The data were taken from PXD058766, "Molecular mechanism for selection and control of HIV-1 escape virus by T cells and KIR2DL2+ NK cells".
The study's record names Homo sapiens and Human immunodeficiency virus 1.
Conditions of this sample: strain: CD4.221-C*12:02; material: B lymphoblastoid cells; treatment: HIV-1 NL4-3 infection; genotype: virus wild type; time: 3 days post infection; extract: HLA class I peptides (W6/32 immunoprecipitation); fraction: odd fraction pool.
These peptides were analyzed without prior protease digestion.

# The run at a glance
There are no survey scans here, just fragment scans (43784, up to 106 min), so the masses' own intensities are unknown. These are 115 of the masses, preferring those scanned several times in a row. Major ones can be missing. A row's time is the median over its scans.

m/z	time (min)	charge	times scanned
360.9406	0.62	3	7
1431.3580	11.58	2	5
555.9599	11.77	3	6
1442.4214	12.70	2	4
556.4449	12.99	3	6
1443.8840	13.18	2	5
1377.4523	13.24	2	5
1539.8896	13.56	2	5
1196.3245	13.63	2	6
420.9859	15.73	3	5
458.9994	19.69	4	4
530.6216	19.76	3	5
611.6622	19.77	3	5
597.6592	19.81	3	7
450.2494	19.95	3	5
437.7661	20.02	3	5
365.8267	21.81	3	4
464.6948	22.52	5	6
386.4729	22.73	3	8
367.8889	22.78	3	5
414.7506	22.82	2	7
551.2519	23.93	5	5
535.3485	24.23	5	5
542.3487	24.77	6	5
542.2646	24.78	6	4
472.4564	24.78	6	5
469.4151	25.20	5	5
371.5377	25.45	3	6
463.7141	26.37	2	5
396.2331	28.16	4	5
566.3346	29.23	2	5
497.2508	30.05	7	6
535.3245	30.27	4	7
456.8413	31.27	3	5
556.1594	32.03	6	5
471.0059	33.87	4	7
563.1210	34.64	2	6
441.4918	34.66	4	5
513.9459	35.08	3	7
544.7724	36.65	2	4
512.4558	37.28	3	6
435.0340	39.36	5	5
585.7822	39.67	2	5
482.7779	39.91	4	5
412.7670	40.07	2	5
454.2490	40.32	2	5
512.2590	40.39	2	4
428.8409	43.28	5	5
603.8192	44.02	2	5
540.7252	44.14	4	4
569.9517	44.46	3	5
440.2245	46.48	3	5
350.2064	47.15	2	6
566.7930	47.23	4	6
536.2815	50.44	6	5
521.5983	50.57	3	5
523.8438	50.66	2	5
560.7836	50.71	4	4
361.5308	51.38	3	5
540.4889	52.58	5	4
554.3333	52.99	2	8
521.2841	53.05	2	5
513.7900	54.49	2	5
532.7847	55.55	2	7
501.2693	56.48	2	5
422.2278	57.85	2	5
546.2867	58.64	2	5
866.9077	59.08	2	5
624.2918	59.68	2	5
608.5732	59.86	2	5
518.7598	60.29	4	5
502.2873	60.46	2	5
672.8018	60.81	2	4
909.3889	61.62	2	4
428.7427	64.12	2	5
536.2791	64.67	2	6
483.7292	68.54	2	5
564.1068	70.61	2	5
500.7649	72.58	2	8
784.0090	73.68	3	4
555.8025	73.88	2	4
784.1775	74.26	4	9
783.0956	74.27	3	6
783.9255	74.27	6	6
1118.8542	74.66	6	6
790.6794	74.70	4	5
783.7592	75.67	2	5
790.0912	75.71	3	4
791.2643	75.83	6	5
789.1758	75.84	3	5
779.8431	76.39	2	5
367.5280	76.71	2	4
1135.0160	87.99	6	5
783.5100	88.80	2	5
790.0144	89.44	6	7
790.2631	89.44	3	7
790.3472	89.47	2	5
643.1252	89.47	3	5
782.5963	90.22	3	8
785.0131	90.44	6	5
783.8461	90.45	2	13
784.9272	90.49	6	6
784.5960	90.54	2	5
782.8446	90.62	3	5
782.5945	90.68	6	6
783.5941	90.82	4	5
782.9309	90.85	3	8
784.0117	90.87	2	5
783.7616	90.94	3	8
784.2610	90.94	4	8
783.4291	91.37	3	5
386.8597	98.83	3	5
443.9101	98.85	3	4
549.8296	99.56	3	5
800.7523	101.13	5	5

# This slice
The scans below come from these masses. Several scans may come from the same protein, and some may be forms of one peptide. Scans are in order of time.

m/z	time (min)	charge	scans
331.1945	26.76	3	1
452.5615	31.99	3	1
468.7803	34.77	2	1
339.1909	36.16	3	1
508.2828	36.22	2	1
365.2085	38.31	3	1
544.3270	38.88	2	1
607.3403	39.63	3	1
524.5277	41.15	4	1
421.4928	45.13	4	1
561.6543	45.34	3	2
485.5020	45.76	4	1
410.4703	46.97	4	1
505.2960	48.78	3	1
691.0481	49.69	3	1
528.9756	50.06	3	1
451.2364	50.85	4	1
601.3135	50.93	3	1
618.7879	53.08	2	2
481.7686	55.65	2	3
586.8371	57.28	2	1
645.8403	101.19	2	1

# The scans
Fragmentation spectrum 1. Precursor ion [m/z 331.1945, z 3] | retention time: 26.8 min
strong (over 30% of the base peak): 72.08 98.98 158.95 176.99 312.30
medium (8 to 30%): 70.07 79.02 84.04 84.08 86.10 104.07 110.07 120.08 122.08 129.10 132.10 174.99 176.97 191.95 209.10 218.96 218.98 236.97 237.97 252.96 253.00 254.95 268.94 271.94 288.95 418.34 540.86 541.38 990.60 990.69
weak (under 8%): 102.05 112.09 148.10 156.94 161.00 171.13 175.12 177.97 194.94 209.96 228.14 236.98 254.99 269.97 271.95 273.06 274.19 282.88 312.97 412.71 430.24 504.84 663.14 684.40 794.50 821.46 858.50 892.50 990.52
Call: VAHHSKVTL, 0.90
Peak annotations: 132.10 (y1); 684.40 (y6); 821.46 (y7); 892.50 (y8); 72.08 (V immonium); 84.08 (K-NH3 immonium); 86.10 (L/I immonium); 110.07 (H immonium)

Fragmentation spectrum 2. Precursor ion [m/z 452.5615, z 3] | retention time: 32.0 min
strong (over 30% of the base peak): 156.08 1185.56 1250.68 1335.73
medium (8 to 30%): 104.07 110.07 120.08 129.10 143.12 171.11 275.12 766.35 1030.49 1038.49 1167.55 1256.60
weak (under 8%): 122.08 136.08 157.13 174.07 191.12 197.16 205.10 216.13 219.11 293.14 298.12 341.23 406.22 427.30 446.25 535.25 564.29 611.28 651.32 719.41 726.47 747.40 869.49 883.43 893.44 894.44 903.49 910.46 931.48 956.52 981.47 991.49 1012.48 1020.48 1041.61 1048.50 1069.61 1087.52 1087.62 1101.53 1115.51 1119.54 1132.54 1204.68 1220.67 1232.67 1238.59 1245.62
Call: VAFGSKDSGTLHH, 0.99
Peak annotations: 156.08 (y1); 293.14 (y2); 406.22 (y3); 564.29 (y5); 651.32 (y6); 766.35 (y7); 894.44 (y8); 981.47 (y9); 1038.49 (y10); 1185.56 (y11); 1256.60 (y12); 171.11 (b2); 275.12 (y2-H2O); 1020.48 (y10-H2O); 1167.55 (y11-H2O); 1238.59 (y12-H2O); 143.12 (a2); 191.12 (internal-AF-CO); 205.10 (internal-FG); 216.13 (internal-SK); 219.11 (internal-AF); 110.07 (H immonium); 120.08 (F immonium)

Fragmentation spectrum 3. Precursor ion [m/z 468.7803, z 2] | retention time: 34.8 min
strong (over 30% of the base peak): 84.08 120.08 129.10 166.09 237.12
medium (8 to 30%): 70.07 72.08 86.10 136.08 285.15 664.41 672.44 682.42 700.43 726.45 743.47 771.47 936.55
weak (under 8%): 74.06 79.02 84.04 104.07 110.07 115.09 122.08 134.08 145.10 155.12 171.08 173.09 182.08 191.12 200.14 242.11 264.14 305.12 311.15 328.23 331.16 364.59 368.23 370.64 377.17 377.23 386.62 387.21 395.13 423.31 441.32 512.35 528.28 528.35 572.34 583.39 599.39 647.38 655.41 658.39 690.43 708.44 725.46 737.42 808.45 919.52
Call: KAKISTAAF, 0.98
Peak annotations: 166.09 (y1); 237.12 (y2); 737.42 (y7); 808.45 (y8); 200.14 (b2); 328.23 (b3); 441.32 (b4); 528.35 (b5); 700.43 (b7); 771.47 (b8); 423.31 (b4-H2O); 682.42 (b7-H2O); 377.23 (b8-H2O++); 672.44 (a7); 743.47 (a8); 936.55 (precursor); 145.10 (internal-TA-CO); 173.09 (internal-TA); 331.16 (internal-STAA); 74.06 (T immonium); 84.08 (K-NH3 immonium); 86.10 (L/I immonium); 120.08 (F immonium)

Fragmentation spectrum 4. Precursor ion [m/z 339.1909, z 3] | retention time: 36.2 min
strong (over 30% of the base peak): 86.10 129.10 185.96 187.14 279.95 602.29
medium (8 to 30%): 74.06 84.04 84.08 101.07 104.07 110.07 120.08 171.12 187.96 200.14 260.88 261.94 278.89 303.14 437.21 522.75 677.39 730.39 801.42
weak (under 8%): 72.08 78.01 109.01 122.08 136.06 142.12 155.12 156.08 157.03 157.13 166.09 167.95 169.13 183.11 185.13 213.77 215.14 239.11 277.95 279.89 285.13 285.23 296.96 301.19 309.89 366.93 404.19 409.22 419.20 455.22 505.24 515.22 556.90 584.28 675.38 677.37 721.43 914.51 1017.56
Call: TIAKPTTHF, 0.99
Peak annotations: 166.09 (y1); 303.14 (y2); 404.19 (y3); 505.24 (y4); 602.29 (y5); 730.39 (y6); 801.42 (y7); 914.51 (y8); 215.14 (b2); 285.13 (y2-H2O); 584.28 (y5-H2O); 74.06 (a1); 187.14 (a2); 157.13 (internal-IA-CO); 185.13 (internal-IA); 200.14 (internal-AK); 239.11 (internal-TH); 437.21 (internal-PTTH); 84.08 (K-NH3 immonium); 86.10 (L/I immonium); 110.07 (H immonium); 120.08 (F immonium)

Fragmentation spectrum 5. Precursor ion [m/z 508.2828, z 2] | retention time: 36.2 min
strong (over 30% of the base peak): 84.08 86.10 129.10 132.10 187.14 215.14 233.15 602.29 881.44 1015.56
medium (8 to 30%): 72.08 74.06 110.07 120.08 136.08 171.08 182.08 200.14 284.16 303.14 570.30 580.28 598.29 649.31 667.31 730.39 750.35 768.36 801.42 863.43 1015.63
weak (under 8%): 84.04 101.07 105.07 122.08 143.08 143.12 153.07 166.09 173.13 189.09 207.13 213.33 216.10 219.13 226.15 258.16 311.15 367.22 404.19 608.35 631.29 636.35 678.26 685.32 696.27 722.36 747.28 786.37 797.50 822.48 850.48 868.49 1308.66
Same neutral mass as scan 4, at another charge and at about the same time. Shared peaks include scan 4's b2, y1, y2, y3, y5, y6 and y7.
Call: TIAKPTTHF, 0.99
Peak annotations: 166.09 (y1); 303.14 (y2); 404.19 (y3); 602.29 (y5); 730.39 (y6); 801.42 (y7); 215.14 (b2); 850.48 (b8); 74.06 (a1); 187.14 (a2); 822.48 (a8); 1015.56 (precursor); 84.08 (K-NH3 immonium); 86.10 (L/I immonium); 110.07 (H immonium); 120.08 (F immonium)

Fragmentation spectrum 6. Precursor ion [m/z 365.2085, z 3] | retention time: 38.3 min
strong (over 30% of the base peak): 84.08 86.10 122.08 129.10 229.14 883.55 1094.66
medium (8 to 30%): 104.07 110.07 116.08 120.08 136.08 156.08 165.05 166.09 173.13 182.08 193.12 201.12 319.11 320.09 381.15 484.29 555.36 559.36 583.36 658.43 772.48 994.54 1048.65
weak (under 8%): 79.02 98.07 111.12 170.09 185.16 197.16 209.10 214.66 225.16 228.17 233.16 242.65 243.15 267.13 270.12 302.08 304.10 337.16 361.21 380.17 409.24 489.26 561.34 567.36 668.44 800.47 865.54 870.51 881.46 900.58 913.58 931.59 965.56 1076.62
Call: VIRDVLQNH, 0.99
Peak annotations: 156.08 (y1); 270.12 (y2); 881.46 (y7); 994.54 (y8); 484.29 (b4); 242.65 (b4++); 583.36 (b5); 380.17 (y3-H2O); 381.15 (y3-NH3); 489.26 (y8-NH3++); 185.16 (a2); 555.36 (a5); 86.10 (L/I immonium); 110.07 (H immonium)

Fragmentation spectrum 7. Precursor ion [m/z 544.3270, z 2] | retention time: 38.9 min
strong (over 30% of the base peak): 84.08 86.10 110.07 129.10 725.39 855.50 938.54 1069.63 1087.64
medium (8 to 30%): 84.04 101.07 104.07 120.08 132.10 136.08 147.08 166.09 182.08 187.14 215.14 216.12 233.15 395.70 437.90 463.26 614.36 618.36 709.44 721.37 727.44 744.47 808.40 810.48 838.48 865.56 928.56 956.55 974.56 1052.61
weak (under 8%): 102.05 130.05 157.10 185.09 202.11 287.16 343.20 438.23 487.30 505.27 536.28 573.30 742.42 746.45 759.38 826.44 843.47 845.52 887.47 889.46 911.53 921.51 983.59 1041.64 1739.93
Call: ITRKDIQTL, 0.99
Peak annotations: 132.10 (y1); 233.15 (y2); 974.56 (y8); 215.14 (b2); 614.36 (b5); 727.44 (b6); 855.50 (b7); 956.55 (b8); 343.20 (y3-H2O); 838.48 (b7-NH3); 938.54 (b8-H2O); 187.14 (a2); 928.56 (a8); 1087.64 (precursor); 84.04 (Q-NH3 immonium); 84.08 (K-NH3 immonium); 86.10 (L/I immonium); 101.07 (Q immonium)

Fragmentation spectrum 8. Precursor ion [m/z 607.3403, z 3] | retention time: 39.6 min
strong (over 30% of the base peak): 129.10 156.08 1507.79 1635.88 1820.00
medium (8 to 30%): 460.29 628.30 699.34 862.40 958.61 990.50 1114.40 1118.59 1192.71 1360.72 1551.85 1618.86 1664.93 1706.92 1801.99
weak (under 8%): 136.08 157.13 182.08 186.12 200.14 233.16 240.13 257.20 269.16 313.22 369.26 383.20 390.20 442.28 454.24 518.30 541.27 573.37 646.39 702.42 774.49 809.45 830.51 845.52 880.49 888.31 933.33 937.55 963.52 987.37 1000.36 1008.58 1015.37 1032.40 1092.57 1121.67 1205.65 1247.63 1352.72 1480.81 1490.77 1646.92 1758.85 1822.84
Call: LAKFLEKKYASSANLH, 0.99
Peak annotations: 156.08 (y1); 269.16 (y2); 383.20 (y3); 454.24 (y4); 541.27 (y5); 628.30 (y6); 699.34 (y7); 862.40 (y8); 990.50 (y9); 1118.59 (y10); 1247.63 (y11); 1360.72 (y12); 1507.79 (y13); 1635.88 (y14); 1706.92 (y15); 313.22 (b3); 460.29 (b4); 573.37 (b5); 702.42 (b6); 830.51 (b7); 958.61 (b8); 1121.67 (b9); 1192.71 (b10); 1551.85 (b14); 1664.93 (b15); 1618.86 (y14-NH3); 442.28 (b4-H2O); 1646.92 (b15-H2O); 157.13 (a2); 1820.00 (precursor); 200.14 (internal-AK); 257.20 (internal-KK); 390.20 (internal-FLE); 518.30 (internal-KFLE); 136.08 (Y immonium)

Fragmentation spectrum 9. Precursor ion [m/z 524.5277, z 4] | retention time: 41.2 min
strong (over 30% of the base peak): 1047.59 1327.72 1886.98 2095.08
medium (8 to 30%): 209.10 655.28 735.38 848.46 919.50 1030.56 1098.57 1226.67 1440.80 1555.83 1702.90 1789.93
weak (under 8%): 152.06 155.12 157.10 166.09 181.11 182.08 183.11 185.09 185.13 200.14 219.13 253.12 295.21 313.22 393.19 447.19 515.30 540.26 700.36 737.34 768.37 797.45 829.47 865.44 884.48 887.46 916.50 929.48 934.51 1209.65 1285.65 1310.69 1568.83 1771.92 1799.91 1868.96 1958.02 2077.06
Call: HAPSFDITKFRSNKQYR, 0.99
Peak annotations: 1226.67 (y9); 1327.72 (y10); 1440.80 (y11); 1555.83 (y12); 1702.90 (y13); 1789.93 (y14); 1886.98 (y15); 1958.02 (y16); 209.10 (b2); 393.19 (b4); 540.26 (b5); 655.28 (b6); 768.37 (b7); 1209.65 (y9-NH3); 1310.69 (y10-NH3); 1771.92 (y14-H2O); 1868.96 (y15-H2O); 181.11 (a2); 2095.08 (precursor); 157.10 (internal-PS-CO); 185.09 (internal-PS); 447.19 (internal-PSFD)

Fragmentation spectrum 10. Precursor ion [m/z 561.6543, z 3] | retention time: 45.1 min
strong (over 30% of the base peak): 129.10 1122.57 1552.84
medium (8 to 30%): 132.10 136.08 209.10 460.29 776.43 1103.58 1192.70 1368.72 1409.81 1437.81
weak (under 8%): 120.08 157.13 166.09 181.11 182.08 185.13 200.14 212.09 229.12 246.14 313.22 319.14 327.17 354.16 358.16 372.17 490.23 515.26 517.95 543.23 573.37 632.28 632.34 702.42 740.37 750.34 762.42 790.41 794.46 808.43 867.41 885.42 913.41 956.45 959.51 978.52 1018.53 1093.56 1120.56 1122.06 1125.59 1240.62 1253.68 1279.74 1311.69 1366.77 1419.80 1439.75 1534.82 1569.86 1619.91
Against scan 8, the neutral mass is about 137.06 Da lighter. The peaks in common include that scan's b3, b4, b5, b6 and b10. Shifted by that mass: that scan's y2 to 132.10 (y1 here), y3 to 246.14 (y2 here), y15 to 1569.86 (y14 here).
Call: LAKFLEKKYASSANL, 0.99
Peak annotations: 132.10 (y1); 246.14 (y2); 1569.86 (y14); 185.13 (b2); 313.22 (b3); 460.29 (b4); 573.37 (b5); 702.42 (b6); 1192.70 (b10); 1279.74 (b11); 1366.77 (b12); 1437.81 (b13); 776.43 (b14++); 229.12 (y2-NH3); 1093.56 (y10-NH3); 1552.84 (y14-NH3); 1419.80 (b13-H2O); 1534.82 (b14-NH3); 157.13 (a2); 1409.81 (a13); 200.14 (internal-AK); 120.08 (F immonium); 136.08 (Y immonium)

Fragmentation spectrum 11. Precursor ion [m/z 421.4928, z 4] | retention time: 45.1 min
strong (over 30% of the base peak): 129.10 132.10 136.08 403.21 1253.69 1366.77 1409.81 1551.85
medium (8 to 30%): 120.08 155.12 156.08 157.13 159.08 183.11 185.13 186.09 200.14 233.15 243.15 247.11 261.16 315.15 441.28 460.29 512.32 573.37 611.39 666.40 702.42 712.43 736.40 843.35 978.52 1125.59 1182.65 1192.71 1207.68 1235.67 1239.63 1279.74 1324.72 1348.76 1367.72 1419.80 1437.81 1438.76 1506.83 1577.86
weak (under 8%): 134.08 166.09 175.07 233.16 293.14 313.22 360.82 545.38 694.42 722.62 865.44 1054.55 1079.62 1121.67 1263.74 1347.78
The same neutral mass as scan 10, at another charge and at about the same time. Recurring here: scan 10's b4, b5, b6, b10, b11, b12, b13 and y1.
Call: LAKFLEKKYASSANL, 0.99
Peak annotations: 132.10 (y1); 185.13 (b2); 313.22 (b3); 460.29 (b4); 573.37 (b5); 702.42 (b6); 1121.67 (b9); 1192.71 (b10); 1279.74 (b11); 1366.77 (b12); 1437.81 (b13); 1551.85 (b14); 1348.76 (b12-H2O); 1419.80 (b13-H2O); 157.13 (a2); 545.38 (a5); 1409.81 (a13); 120.08 (F immonium); 136.08 (Y immonium)

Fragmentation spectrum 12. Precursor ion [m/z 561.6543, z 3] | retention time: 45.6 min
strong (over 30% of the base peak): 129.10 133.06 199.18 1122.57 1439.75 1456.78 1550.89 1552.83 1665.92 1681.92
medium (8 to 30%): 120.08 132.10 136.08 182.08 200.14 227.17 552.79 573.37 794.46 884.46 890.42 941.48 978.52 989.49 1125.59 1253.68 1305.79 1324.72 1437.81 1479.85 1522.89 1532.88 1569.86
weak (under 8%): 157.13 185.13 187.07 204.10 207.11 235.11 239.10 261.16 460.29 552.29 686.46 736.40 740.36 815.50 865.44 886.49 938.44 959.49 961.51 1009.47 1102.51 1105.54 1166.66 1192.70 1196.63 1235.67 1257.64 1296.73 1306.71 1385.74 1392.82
Call: LLAKFLEKKYASSAN, 0.99
Peak annotations: 133.06 (y1); 204.10 (y2); 1257.64 (y11); 1385.74 (y12); 1456.78 (y13); 1569.86 (y14); 227.17 (b2); 573.37 (b5); 686.46 (b6); 815.50 (b7); 1305.79 (b11); 1392.82 (b12); 1479.85 (b13); 1550.89 (b14); 187.07 (y2-NH3); 1439.75 (y13-NH3); 1552.83 (y14-NH3); 1532.88 (b14-H2O); 199.18 (a2); 1522.89 (a14); 157.13 (internal-LA-CO); 185.13 (internal-LA); 200.14 (internal-AK); 207.11 (internal-YA-CO); 235.11 (internal-YA); 261.16 (internal-FL); 460.29 (internal-LAKF); 120.08 (F immonium); 136.08 (Y immonium)

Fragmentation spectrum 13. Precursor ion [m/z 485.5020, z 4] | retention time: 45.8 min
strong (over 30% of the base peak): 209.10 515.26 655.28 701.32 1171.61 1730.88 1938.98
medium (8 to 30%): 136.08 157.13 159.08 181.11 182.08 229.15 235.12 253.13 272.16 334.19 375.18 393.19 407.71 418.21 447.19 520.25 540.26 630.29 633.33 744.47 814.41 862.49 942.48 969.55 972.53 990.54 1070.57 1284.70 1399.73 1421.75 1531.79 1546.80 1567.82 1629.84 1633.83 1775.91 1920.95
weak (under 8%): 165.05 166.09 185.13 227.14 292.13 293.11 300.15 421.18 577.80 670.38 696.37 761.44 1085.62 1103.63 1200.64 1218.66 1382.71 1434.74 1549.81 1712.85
Relative to scan 9, this peptide measures about 156.10 Da lighter. The peaks in common include that scan's b2, b4, b5 and b6. Shifted by that mass: scan 9's y9 to 1070.57 (y8 here), y10 to 1171.61 (y9 here), y11 to 1284.70 (y10 here), y12 to 1399.73 (y11 here), y13 to 1546.80 (y12 here).
Call: HAPSFDITKFRSNKQY, 0.99
Peak annotations: 182.08 (y1); 942.48 (y7); 1070.57 (y8); 1171.61 (y9); 1284.70 (y10); 1399.73 (y11); 1546.80 (y12); 1633.83 (y13); 1730.88 (y14); 209.10 (b2); 393.19 (b4); 540.26 (b5); 655.28 (b6); 1629.84 (b14); 292.13 (y2-H2O); 293.11 (y2-NH3); 577.80 (y9-NH3++); 1382.71 (y11-NH3); 375.18 (b4-H2O); 181.11 (a2); 1938.98 (precursor); 447.19 (internal-PSFD); 136.08 (Y immonium)

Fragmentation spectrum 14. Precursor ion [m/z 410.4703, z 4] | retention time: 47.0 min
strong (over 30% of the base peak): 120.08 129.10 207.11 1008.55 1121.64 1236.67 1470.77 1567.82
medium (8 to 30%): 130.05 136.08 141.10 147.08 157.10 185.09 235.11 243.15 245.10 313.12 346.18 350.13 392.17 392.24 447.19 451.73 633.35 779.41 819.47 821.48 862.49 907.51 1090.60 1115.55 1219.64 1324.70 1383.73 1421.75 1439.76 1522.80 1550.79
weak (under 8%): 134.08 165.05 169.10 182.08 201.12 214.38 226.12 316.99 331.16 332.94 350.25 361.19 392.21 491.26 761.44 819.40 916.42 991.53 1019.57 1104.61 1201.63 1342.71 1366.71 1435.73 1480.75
Call: APSFDITKFRSNKQ, 0.99
Peak annotations: 147.08 (y1); 779.41 (y6); 907.51 (y7); 1008.55 (y8); 1121.64 (y9); 1236.67 (y10); 1383.73 (y11); 1470.77 (y12); 1567.82 (y13); 169.10 (b2); 130.05 (y1-NH3); 991.53 (y8-NH3); 1104.61 (y9-NH3); 1219.64 (y10-NH3); 1366.71 (y11-NH3); 1550.79 (y13-NH3); 141.10 (a2); 157.10 (internal-PS-CO); 185.09 (internal-PS); 207.11 (internal-SF-CO); 235.11 (internal-SF); 350.13 (internal-SFD); 447.19 (internal-PSFD); 120.08 (F immonium)

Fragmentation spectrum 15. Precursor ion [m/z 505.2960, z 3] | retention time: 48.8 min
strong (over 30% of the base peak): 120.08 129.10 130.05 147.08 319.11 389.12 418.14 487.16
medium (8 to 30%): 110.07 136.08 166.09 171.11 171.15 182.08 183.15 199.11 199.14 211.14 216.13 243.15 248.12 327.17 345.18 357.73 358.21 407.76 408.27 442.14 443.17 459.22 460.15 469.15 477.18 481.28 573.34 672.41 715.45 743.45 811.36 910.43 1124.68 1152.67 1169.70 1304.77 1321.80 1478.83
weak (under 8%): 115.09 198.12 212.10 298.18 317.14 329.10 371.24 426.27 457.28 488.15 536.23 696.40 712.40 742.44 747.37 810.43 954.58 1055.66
Call: KSPLFVGKVVNPTQ, 0.99
Peak annotations: 147.08 (y1); 248.12 (y2); 345.18 (y3); 459.22 (y4); 216.13 (b2); 426.27 (b4); 573.34 (b5); 672.41 (b6); 1055.66 (b10); 1169.70 (b11); 130.05 (y1-NH3); 327.17 (y3-H2O); 198.12 (b2-H2O); 199.11 (b2-NH3); 712.40 (b7-NH3); 1152.67 (b11-NH3); 298.18 (internal-SPL); 358.21 (internal-PLF); 457.28 (internal-PLFV); 120.08 (F immonium)

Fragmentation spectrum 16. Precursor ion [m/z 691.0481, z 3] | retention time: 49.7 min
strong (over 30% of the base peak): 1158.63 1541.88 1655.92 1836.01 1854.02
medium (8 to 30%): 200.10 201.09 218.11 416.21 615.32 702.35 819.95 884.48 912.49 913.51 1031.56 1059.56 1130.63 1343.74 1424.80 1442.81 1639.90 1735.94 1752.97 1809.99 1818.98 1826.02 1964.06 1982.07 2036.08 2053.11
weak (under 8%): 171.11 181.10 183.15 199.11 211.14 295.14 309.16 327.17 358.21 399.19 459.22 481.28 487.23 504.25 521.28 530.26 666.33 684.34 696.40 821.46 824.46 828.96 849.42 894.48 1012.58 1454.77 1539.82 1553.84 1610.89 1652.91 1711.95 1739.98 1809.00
Call: DRNTKSPLFVGKVVNPTQA, 0.99
Peak annotations: 218.11 (y2); 416.21 (y4); 530.26 (y5); 913.51 (y9); 1012.58 (y10); 487.23 (b4); 615.32 (b5); 702.35 (b6); 912.49 (b8); 1059.56 (b9); 1158.63 (b10); 1343.74 (b12); 1442.81 (b13); 1541.88 (b14); 1655.92 (b15); 1752.97 (b16); 1854.02 (b17); 1982.07 (b18); 200.10 (y2-H2O); 201.09 (y2-NH3); 399.19 (y4-NH3); 684.34 (b6-H2O); 894.48 (b8-H2O); 521.28 (b9-H2O++); 1424.80 (b13-H2O); 819.95 (b15-NH3++); 1735.94 (b16-NH3); 1836.01 (b17-H2O); 1964.06 (b18-H2O); 1031.56 (a9); 1130.63 (a10); 1826.02 (a17); 171.11 (internal-PT-CO); 181.10 (internal-PT-H2O); 183.15 (internal-PL-CO); 199.11 (internal-PT); 211.14 (internal-PL); 309.16 (internal-PTQ-H2O); 327.17 (internal-PTQ); 358.21 (internal-PLF)

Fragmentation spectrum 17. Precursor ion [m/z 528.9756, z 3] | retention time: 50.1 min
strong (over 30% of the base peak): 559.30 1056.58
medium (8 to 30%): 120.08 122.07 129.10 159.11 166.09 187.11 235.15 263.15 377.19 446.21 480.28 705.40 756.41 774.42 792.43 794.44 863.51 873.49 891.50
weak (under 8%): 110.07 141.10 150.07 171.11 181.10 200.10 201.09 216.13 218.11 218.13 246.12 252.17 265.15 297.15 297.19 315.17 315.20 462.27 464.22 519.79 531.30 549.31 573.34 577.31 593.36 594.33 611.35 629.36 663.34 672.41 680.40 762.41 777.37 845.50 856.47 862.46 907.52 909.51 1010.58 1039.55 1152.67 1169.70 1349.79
Relative to scan 15, the neutral mass is about 71.04 Da heavier. Recurring here: that scan's b2, b5, b6 and b11. Shifted by that mass: scan 15's y1 to 218.11 (y2 here).
Call: KSPLFVGKVVNPTQA, 0.90
Peak annotations: 218.11 (y2); 216.13 (b2); 573.34 (b5); 672.41 (b6); 1169.70 (b11); 200.10 (y2-H2O); 201.09 (y2-NH3); 1152.67 (b11-NH3); 1349.79 (b13-H2O); 120.08 (F immonium)

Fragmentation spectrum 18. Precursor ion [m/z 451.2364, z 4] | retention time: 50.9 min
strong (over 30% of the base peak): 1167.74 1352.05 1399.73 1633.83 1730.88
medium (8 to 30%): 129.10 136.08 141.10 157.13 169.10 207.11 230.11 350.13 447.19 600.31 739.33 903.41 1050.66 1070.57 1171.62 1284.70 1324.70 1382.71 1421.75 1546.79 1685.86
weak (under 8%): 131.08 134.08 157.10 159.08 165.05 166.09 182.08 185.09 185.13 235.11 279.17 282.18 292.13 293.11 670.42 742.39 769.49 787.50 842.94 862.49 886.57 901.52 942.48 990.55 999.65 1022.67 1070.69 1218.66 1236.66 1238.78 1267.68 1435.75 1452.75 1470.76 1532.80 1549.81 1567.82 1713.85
Compared with scan 13, this peptide measures about 137.06 Da lighter. The peaks in common include that scan's y7, y8, y9, y10, y11, y12, y13 and y14.
Call: APSFDITKFRSNKQY, 0.99
Peak annotations: 182.08 (y1); 942.48 (y7); 1070.57 (y8); 1171.62 (y9); 1284.70 (y10); 1399.73 (y11); 1546.79 (y12); 1633.83 (y13); 1730.88 (y14); 169.10 (b2); 292.13 (y2-H2O); 293.11 (y2-NH3); 1267.68 (y10-NH3); 1382.71 (y11-NH3); 1713.85 (y14-NH3); 141.10 (a2); 157.10 (internal-PS-CO); 185.09 (internal-PS); 207.11 (internal-SF-CO); 235.11 (internal-SF); 350.13 (internal-SFD); 447.19 (internal-PSFD); 136.08 (Y immonium)

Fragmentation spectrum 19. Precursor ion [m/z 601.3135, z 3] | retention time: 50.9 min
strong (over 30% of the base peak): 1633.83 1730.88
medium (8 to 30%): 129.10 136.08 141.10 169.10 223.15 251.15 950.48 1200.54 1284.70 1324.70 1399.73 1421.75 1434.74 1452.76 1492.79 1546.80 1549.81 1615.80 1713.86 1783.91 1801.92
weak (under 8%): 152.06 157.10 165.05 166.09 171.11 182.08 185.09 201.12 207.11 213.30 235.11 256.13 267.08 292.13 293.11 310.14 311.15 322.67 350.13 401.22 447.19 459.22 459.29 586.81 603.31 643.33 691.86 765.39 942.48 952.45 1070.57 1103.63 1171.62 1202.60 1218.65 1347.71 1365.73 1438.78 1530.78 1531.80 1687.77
The same neutral mass as scan 18, at another charge and at about the same time. Recurring here: scan 18's y7, y8, y9, y10, y11, y12, y13 and y14.
Call: APSFDITKFRSNKQY, 0.99
Peak annotations: 182.08 (y1); 310.14 (y2); 942.48 (y7); 1070.57 (y8); 1171.62 (y9); 1284.70 (y10); 1399.73 (y11); 1546.80 (y12); 1633.83 (y13); 1730.88 (y14); 169.10 (b2); 256.13 (b3); 1492.79 (b13); 292.13 (y2-H2O); 293.11 (y2-NH3); 691.86 (y11-NH3++); 765.39 (y12-NH3++); 1713.86 (y14-NH3); 141.10 (a2); 1801.92 (precursor); 157.10 (internal-PS-CO); 185.09 (internal-PS); 207.11 (internal-SF-CO); 235.11 (internal-SF); 350.13 (internal-SFD); 447.19 (internal-PSFD); 136.08 (Y immonium)

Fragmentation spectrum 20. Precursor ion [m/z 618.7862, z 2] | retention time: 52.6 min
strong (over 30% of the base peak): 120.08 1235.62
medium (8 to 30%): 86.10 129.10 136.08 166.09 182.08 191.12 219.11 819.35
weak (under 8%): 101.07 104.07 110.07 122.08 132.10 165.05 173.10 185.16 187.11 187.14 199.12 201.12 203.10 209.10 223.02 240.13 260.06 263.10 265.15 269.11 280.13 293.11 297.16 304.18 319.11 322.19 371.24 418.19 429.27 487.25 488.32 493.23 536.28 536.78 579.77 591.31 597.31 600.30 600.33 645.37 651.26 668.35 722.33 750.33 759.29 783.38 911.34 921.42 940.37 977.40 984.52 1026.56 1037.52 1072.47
Call: FALQHADSSNF, 0.99
Peak annotations: 166.09 (y1); 280.13 (y2); 219.11 (b2); 597.31 (b5); 668.35 (b6); 783.38 (b7); 263.10 (y2-NH3); 1072.47 (y10-NH3); 191.12 (a2); 86.10 (L/I immonium); 101.07 (Q immonium); 110.07 (H immonium); 120.08 (F immonium)

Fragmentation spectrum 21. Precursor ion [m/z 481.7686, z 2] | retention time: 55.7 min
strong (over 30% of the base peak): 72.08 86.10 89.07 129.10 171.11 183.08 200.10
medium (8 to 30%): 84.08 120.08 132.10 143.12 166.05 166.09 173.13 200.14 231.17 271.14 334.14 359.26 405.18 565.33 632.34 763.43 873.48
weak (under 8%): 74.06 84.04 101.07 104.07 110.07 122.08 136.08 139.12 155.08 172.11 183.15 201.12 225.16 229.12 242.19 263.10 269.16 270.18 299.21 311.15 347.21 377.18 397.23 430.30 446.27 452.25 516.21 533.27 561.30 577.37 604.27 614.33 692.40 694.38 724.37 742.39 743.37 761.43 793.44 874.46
Call: AQADFAKVL, 0.99
Peak annotations: 132.10 (y1); 231.17 (y2); 359.26 (y3); 430.30 (y4); 577.37 (y5); 692.40 (y6); 763.43 (y7); 200.10 (b2); 271.14 (b3); 604.27 (b6); 873.48 (y8-H2O); 874.46 (y8-NH3); 183.08 (b2-NH3); 516.21 (b5-NH3); 172.11 (a2); 200.14 (internal-AK); 263.10 (internal-DF); 299.21 (internal-AKV); 334.14 (internal-ADF); 347.21 (internal-FAK); 405.18 (internal-ADFA); 446.27 (internal-FAKV); 72.08 (V immonium); 84.04 (Q-NH3 immonium); 84.08 (K-NH3 immonium); 86.10 (L/I immonium); 101.07 (Q immonium); 120.08 (F immonium)

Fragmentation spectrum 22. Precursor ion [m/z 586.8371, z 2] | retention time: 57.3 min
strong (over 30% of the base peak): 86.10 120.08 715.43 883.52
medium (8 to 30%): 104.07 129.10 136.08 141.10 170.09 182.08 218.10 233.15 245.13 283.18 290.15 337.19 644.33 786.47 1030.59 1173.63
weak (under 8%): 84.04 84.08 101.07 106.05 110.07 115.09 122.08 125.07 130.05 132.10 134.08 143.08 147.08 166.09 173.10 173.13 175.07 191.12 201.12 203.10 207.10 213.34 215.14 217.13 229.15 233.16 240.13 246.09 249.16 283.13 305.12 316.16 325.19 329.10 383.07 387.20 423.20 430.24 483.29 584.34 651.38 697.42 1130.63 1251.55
Call: AAFPAPGKTVTL, 0.99
Peak annotations: 132.10 (y1); 233.15 (y2); 715.43 (y7); 786.47 (y8); 883.52 (y9); 1030.59 (y10); 143.08 (b2); 290.15 (b3); 387.20 (b4); 215.14 (y2-H2O); 697.42 (y7-H2O); 125.07 (b2-H2O); 115.09 (a2); 173.13 (internal-TV-CO); 201.12 (internal-TV); 217.13 (internal-FP-CO); 245.13 (internal-FP); 283.18 (internal-PGK); 316.16 (internal-AFP); 483.29 (internal-PGKTV); 584.34 (internal-PGKTVT); 84.08 (K-NH3 immonium); 86.10 (L/I immonium); 120.08 (F immonium)

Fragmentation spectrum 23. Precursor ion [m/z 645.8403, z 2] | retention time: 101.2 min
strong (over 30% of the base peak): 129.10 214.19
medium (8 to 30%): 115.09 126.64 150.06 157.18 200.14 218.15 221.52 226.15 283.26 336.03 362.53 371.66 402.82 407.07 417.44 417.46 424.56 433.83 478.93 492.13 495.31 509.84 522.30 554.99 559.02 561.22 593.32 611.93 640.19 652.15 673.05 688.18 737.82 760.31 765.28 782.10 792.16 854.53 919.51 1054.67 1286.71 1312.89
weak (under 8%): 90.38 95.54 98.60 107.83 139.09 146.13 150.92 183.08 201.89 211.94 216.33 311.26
Call: no reliable match

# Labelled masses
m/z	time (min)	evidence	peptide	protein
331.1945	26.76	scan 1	VAHHSKVTL	WDFY4
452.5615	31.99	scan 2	VAFGSKDSGTLHH	SENP1
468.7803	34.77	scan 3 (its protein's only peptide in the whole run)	KAKISTAAF	ZYG11A (rests on one peptide)
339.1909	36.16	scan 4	TIAKPTTHF	SENP1
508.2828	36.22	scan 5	TIAKPTTHF	SENP1
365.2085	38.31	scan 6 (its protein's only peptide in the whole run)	VIRDVLQNH	H6PD (rests on one peptide)
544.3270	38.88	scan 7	ITRKDIQTL	SENP1
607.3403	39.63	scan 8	LAKFLEKKYASSANLH	SERPINA1 of Bos taurus, a contaminant
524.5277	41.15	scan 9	HAPSFDITKFRSNKQYR	LARGE1
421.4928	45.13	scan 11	LAKFLEKKYASSANL	SERPINA1 of Bos taurus, a contaminant
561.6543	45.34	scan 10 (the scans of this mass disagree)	LAKFLEKKYASSANL	SERPINA1 of Bos taurus, a contaminant
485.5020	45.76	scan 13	HAPSFDITKFRSNKQY	LARGE1
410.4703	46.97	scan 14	APSFDITKFRSNKQ	LARGE1
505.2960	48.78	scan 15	KSPLFVGKVVNPTQ	SERPINA1 of Bos taurus, a contaminant
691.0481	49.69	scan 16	DRNTKSPLFVGKVVNPTQA	SERPINA1 of Bos taurus, a contaminant
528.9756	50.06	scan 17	KSPLFVGKVVNPTQA	SERPINA1 of Bos taurus, a contaminant
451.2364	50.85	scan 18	APSFDITKFRSNKQY	LARGE1
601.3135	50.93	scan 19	APSFDITKFRSNKQY	LARGE1
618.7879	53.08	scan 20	FALQHADSSNF	ELMO1
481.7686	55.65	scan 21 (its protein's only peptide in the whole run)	AQADFAKVL	AIP (rests on one peptide)
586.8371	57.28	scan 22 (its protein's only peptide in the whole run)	AAFPAPGKTVTL	DENND2D (rests on one peptide)
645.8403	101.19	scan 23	unlabelled	-

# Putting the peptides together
- Scans 2, 4, 5 and 7: 3 peptides of Sentrin-specific protease 1 (SENP1, Q9P0U3). These scans cover residues 207-215, 279-291 and 452-460 of its 644 residues.
- Scans 8, 10, 11, 12, 15, 16 and 17: 6 peptides of Alpha-1-antiproteinase (SERPINA1, P34955, Bos taurus), a common contaminant. These scans cover residues 293-309 and 398-416 of its 416 residues.
- Scans 9, 13, 14, 18 and 19: 4 peptides of Xylosyl- and glucuronyltransferase LARGE1 (LARGE1, O95461). These scans cover residues 708-724 of its 756 residues.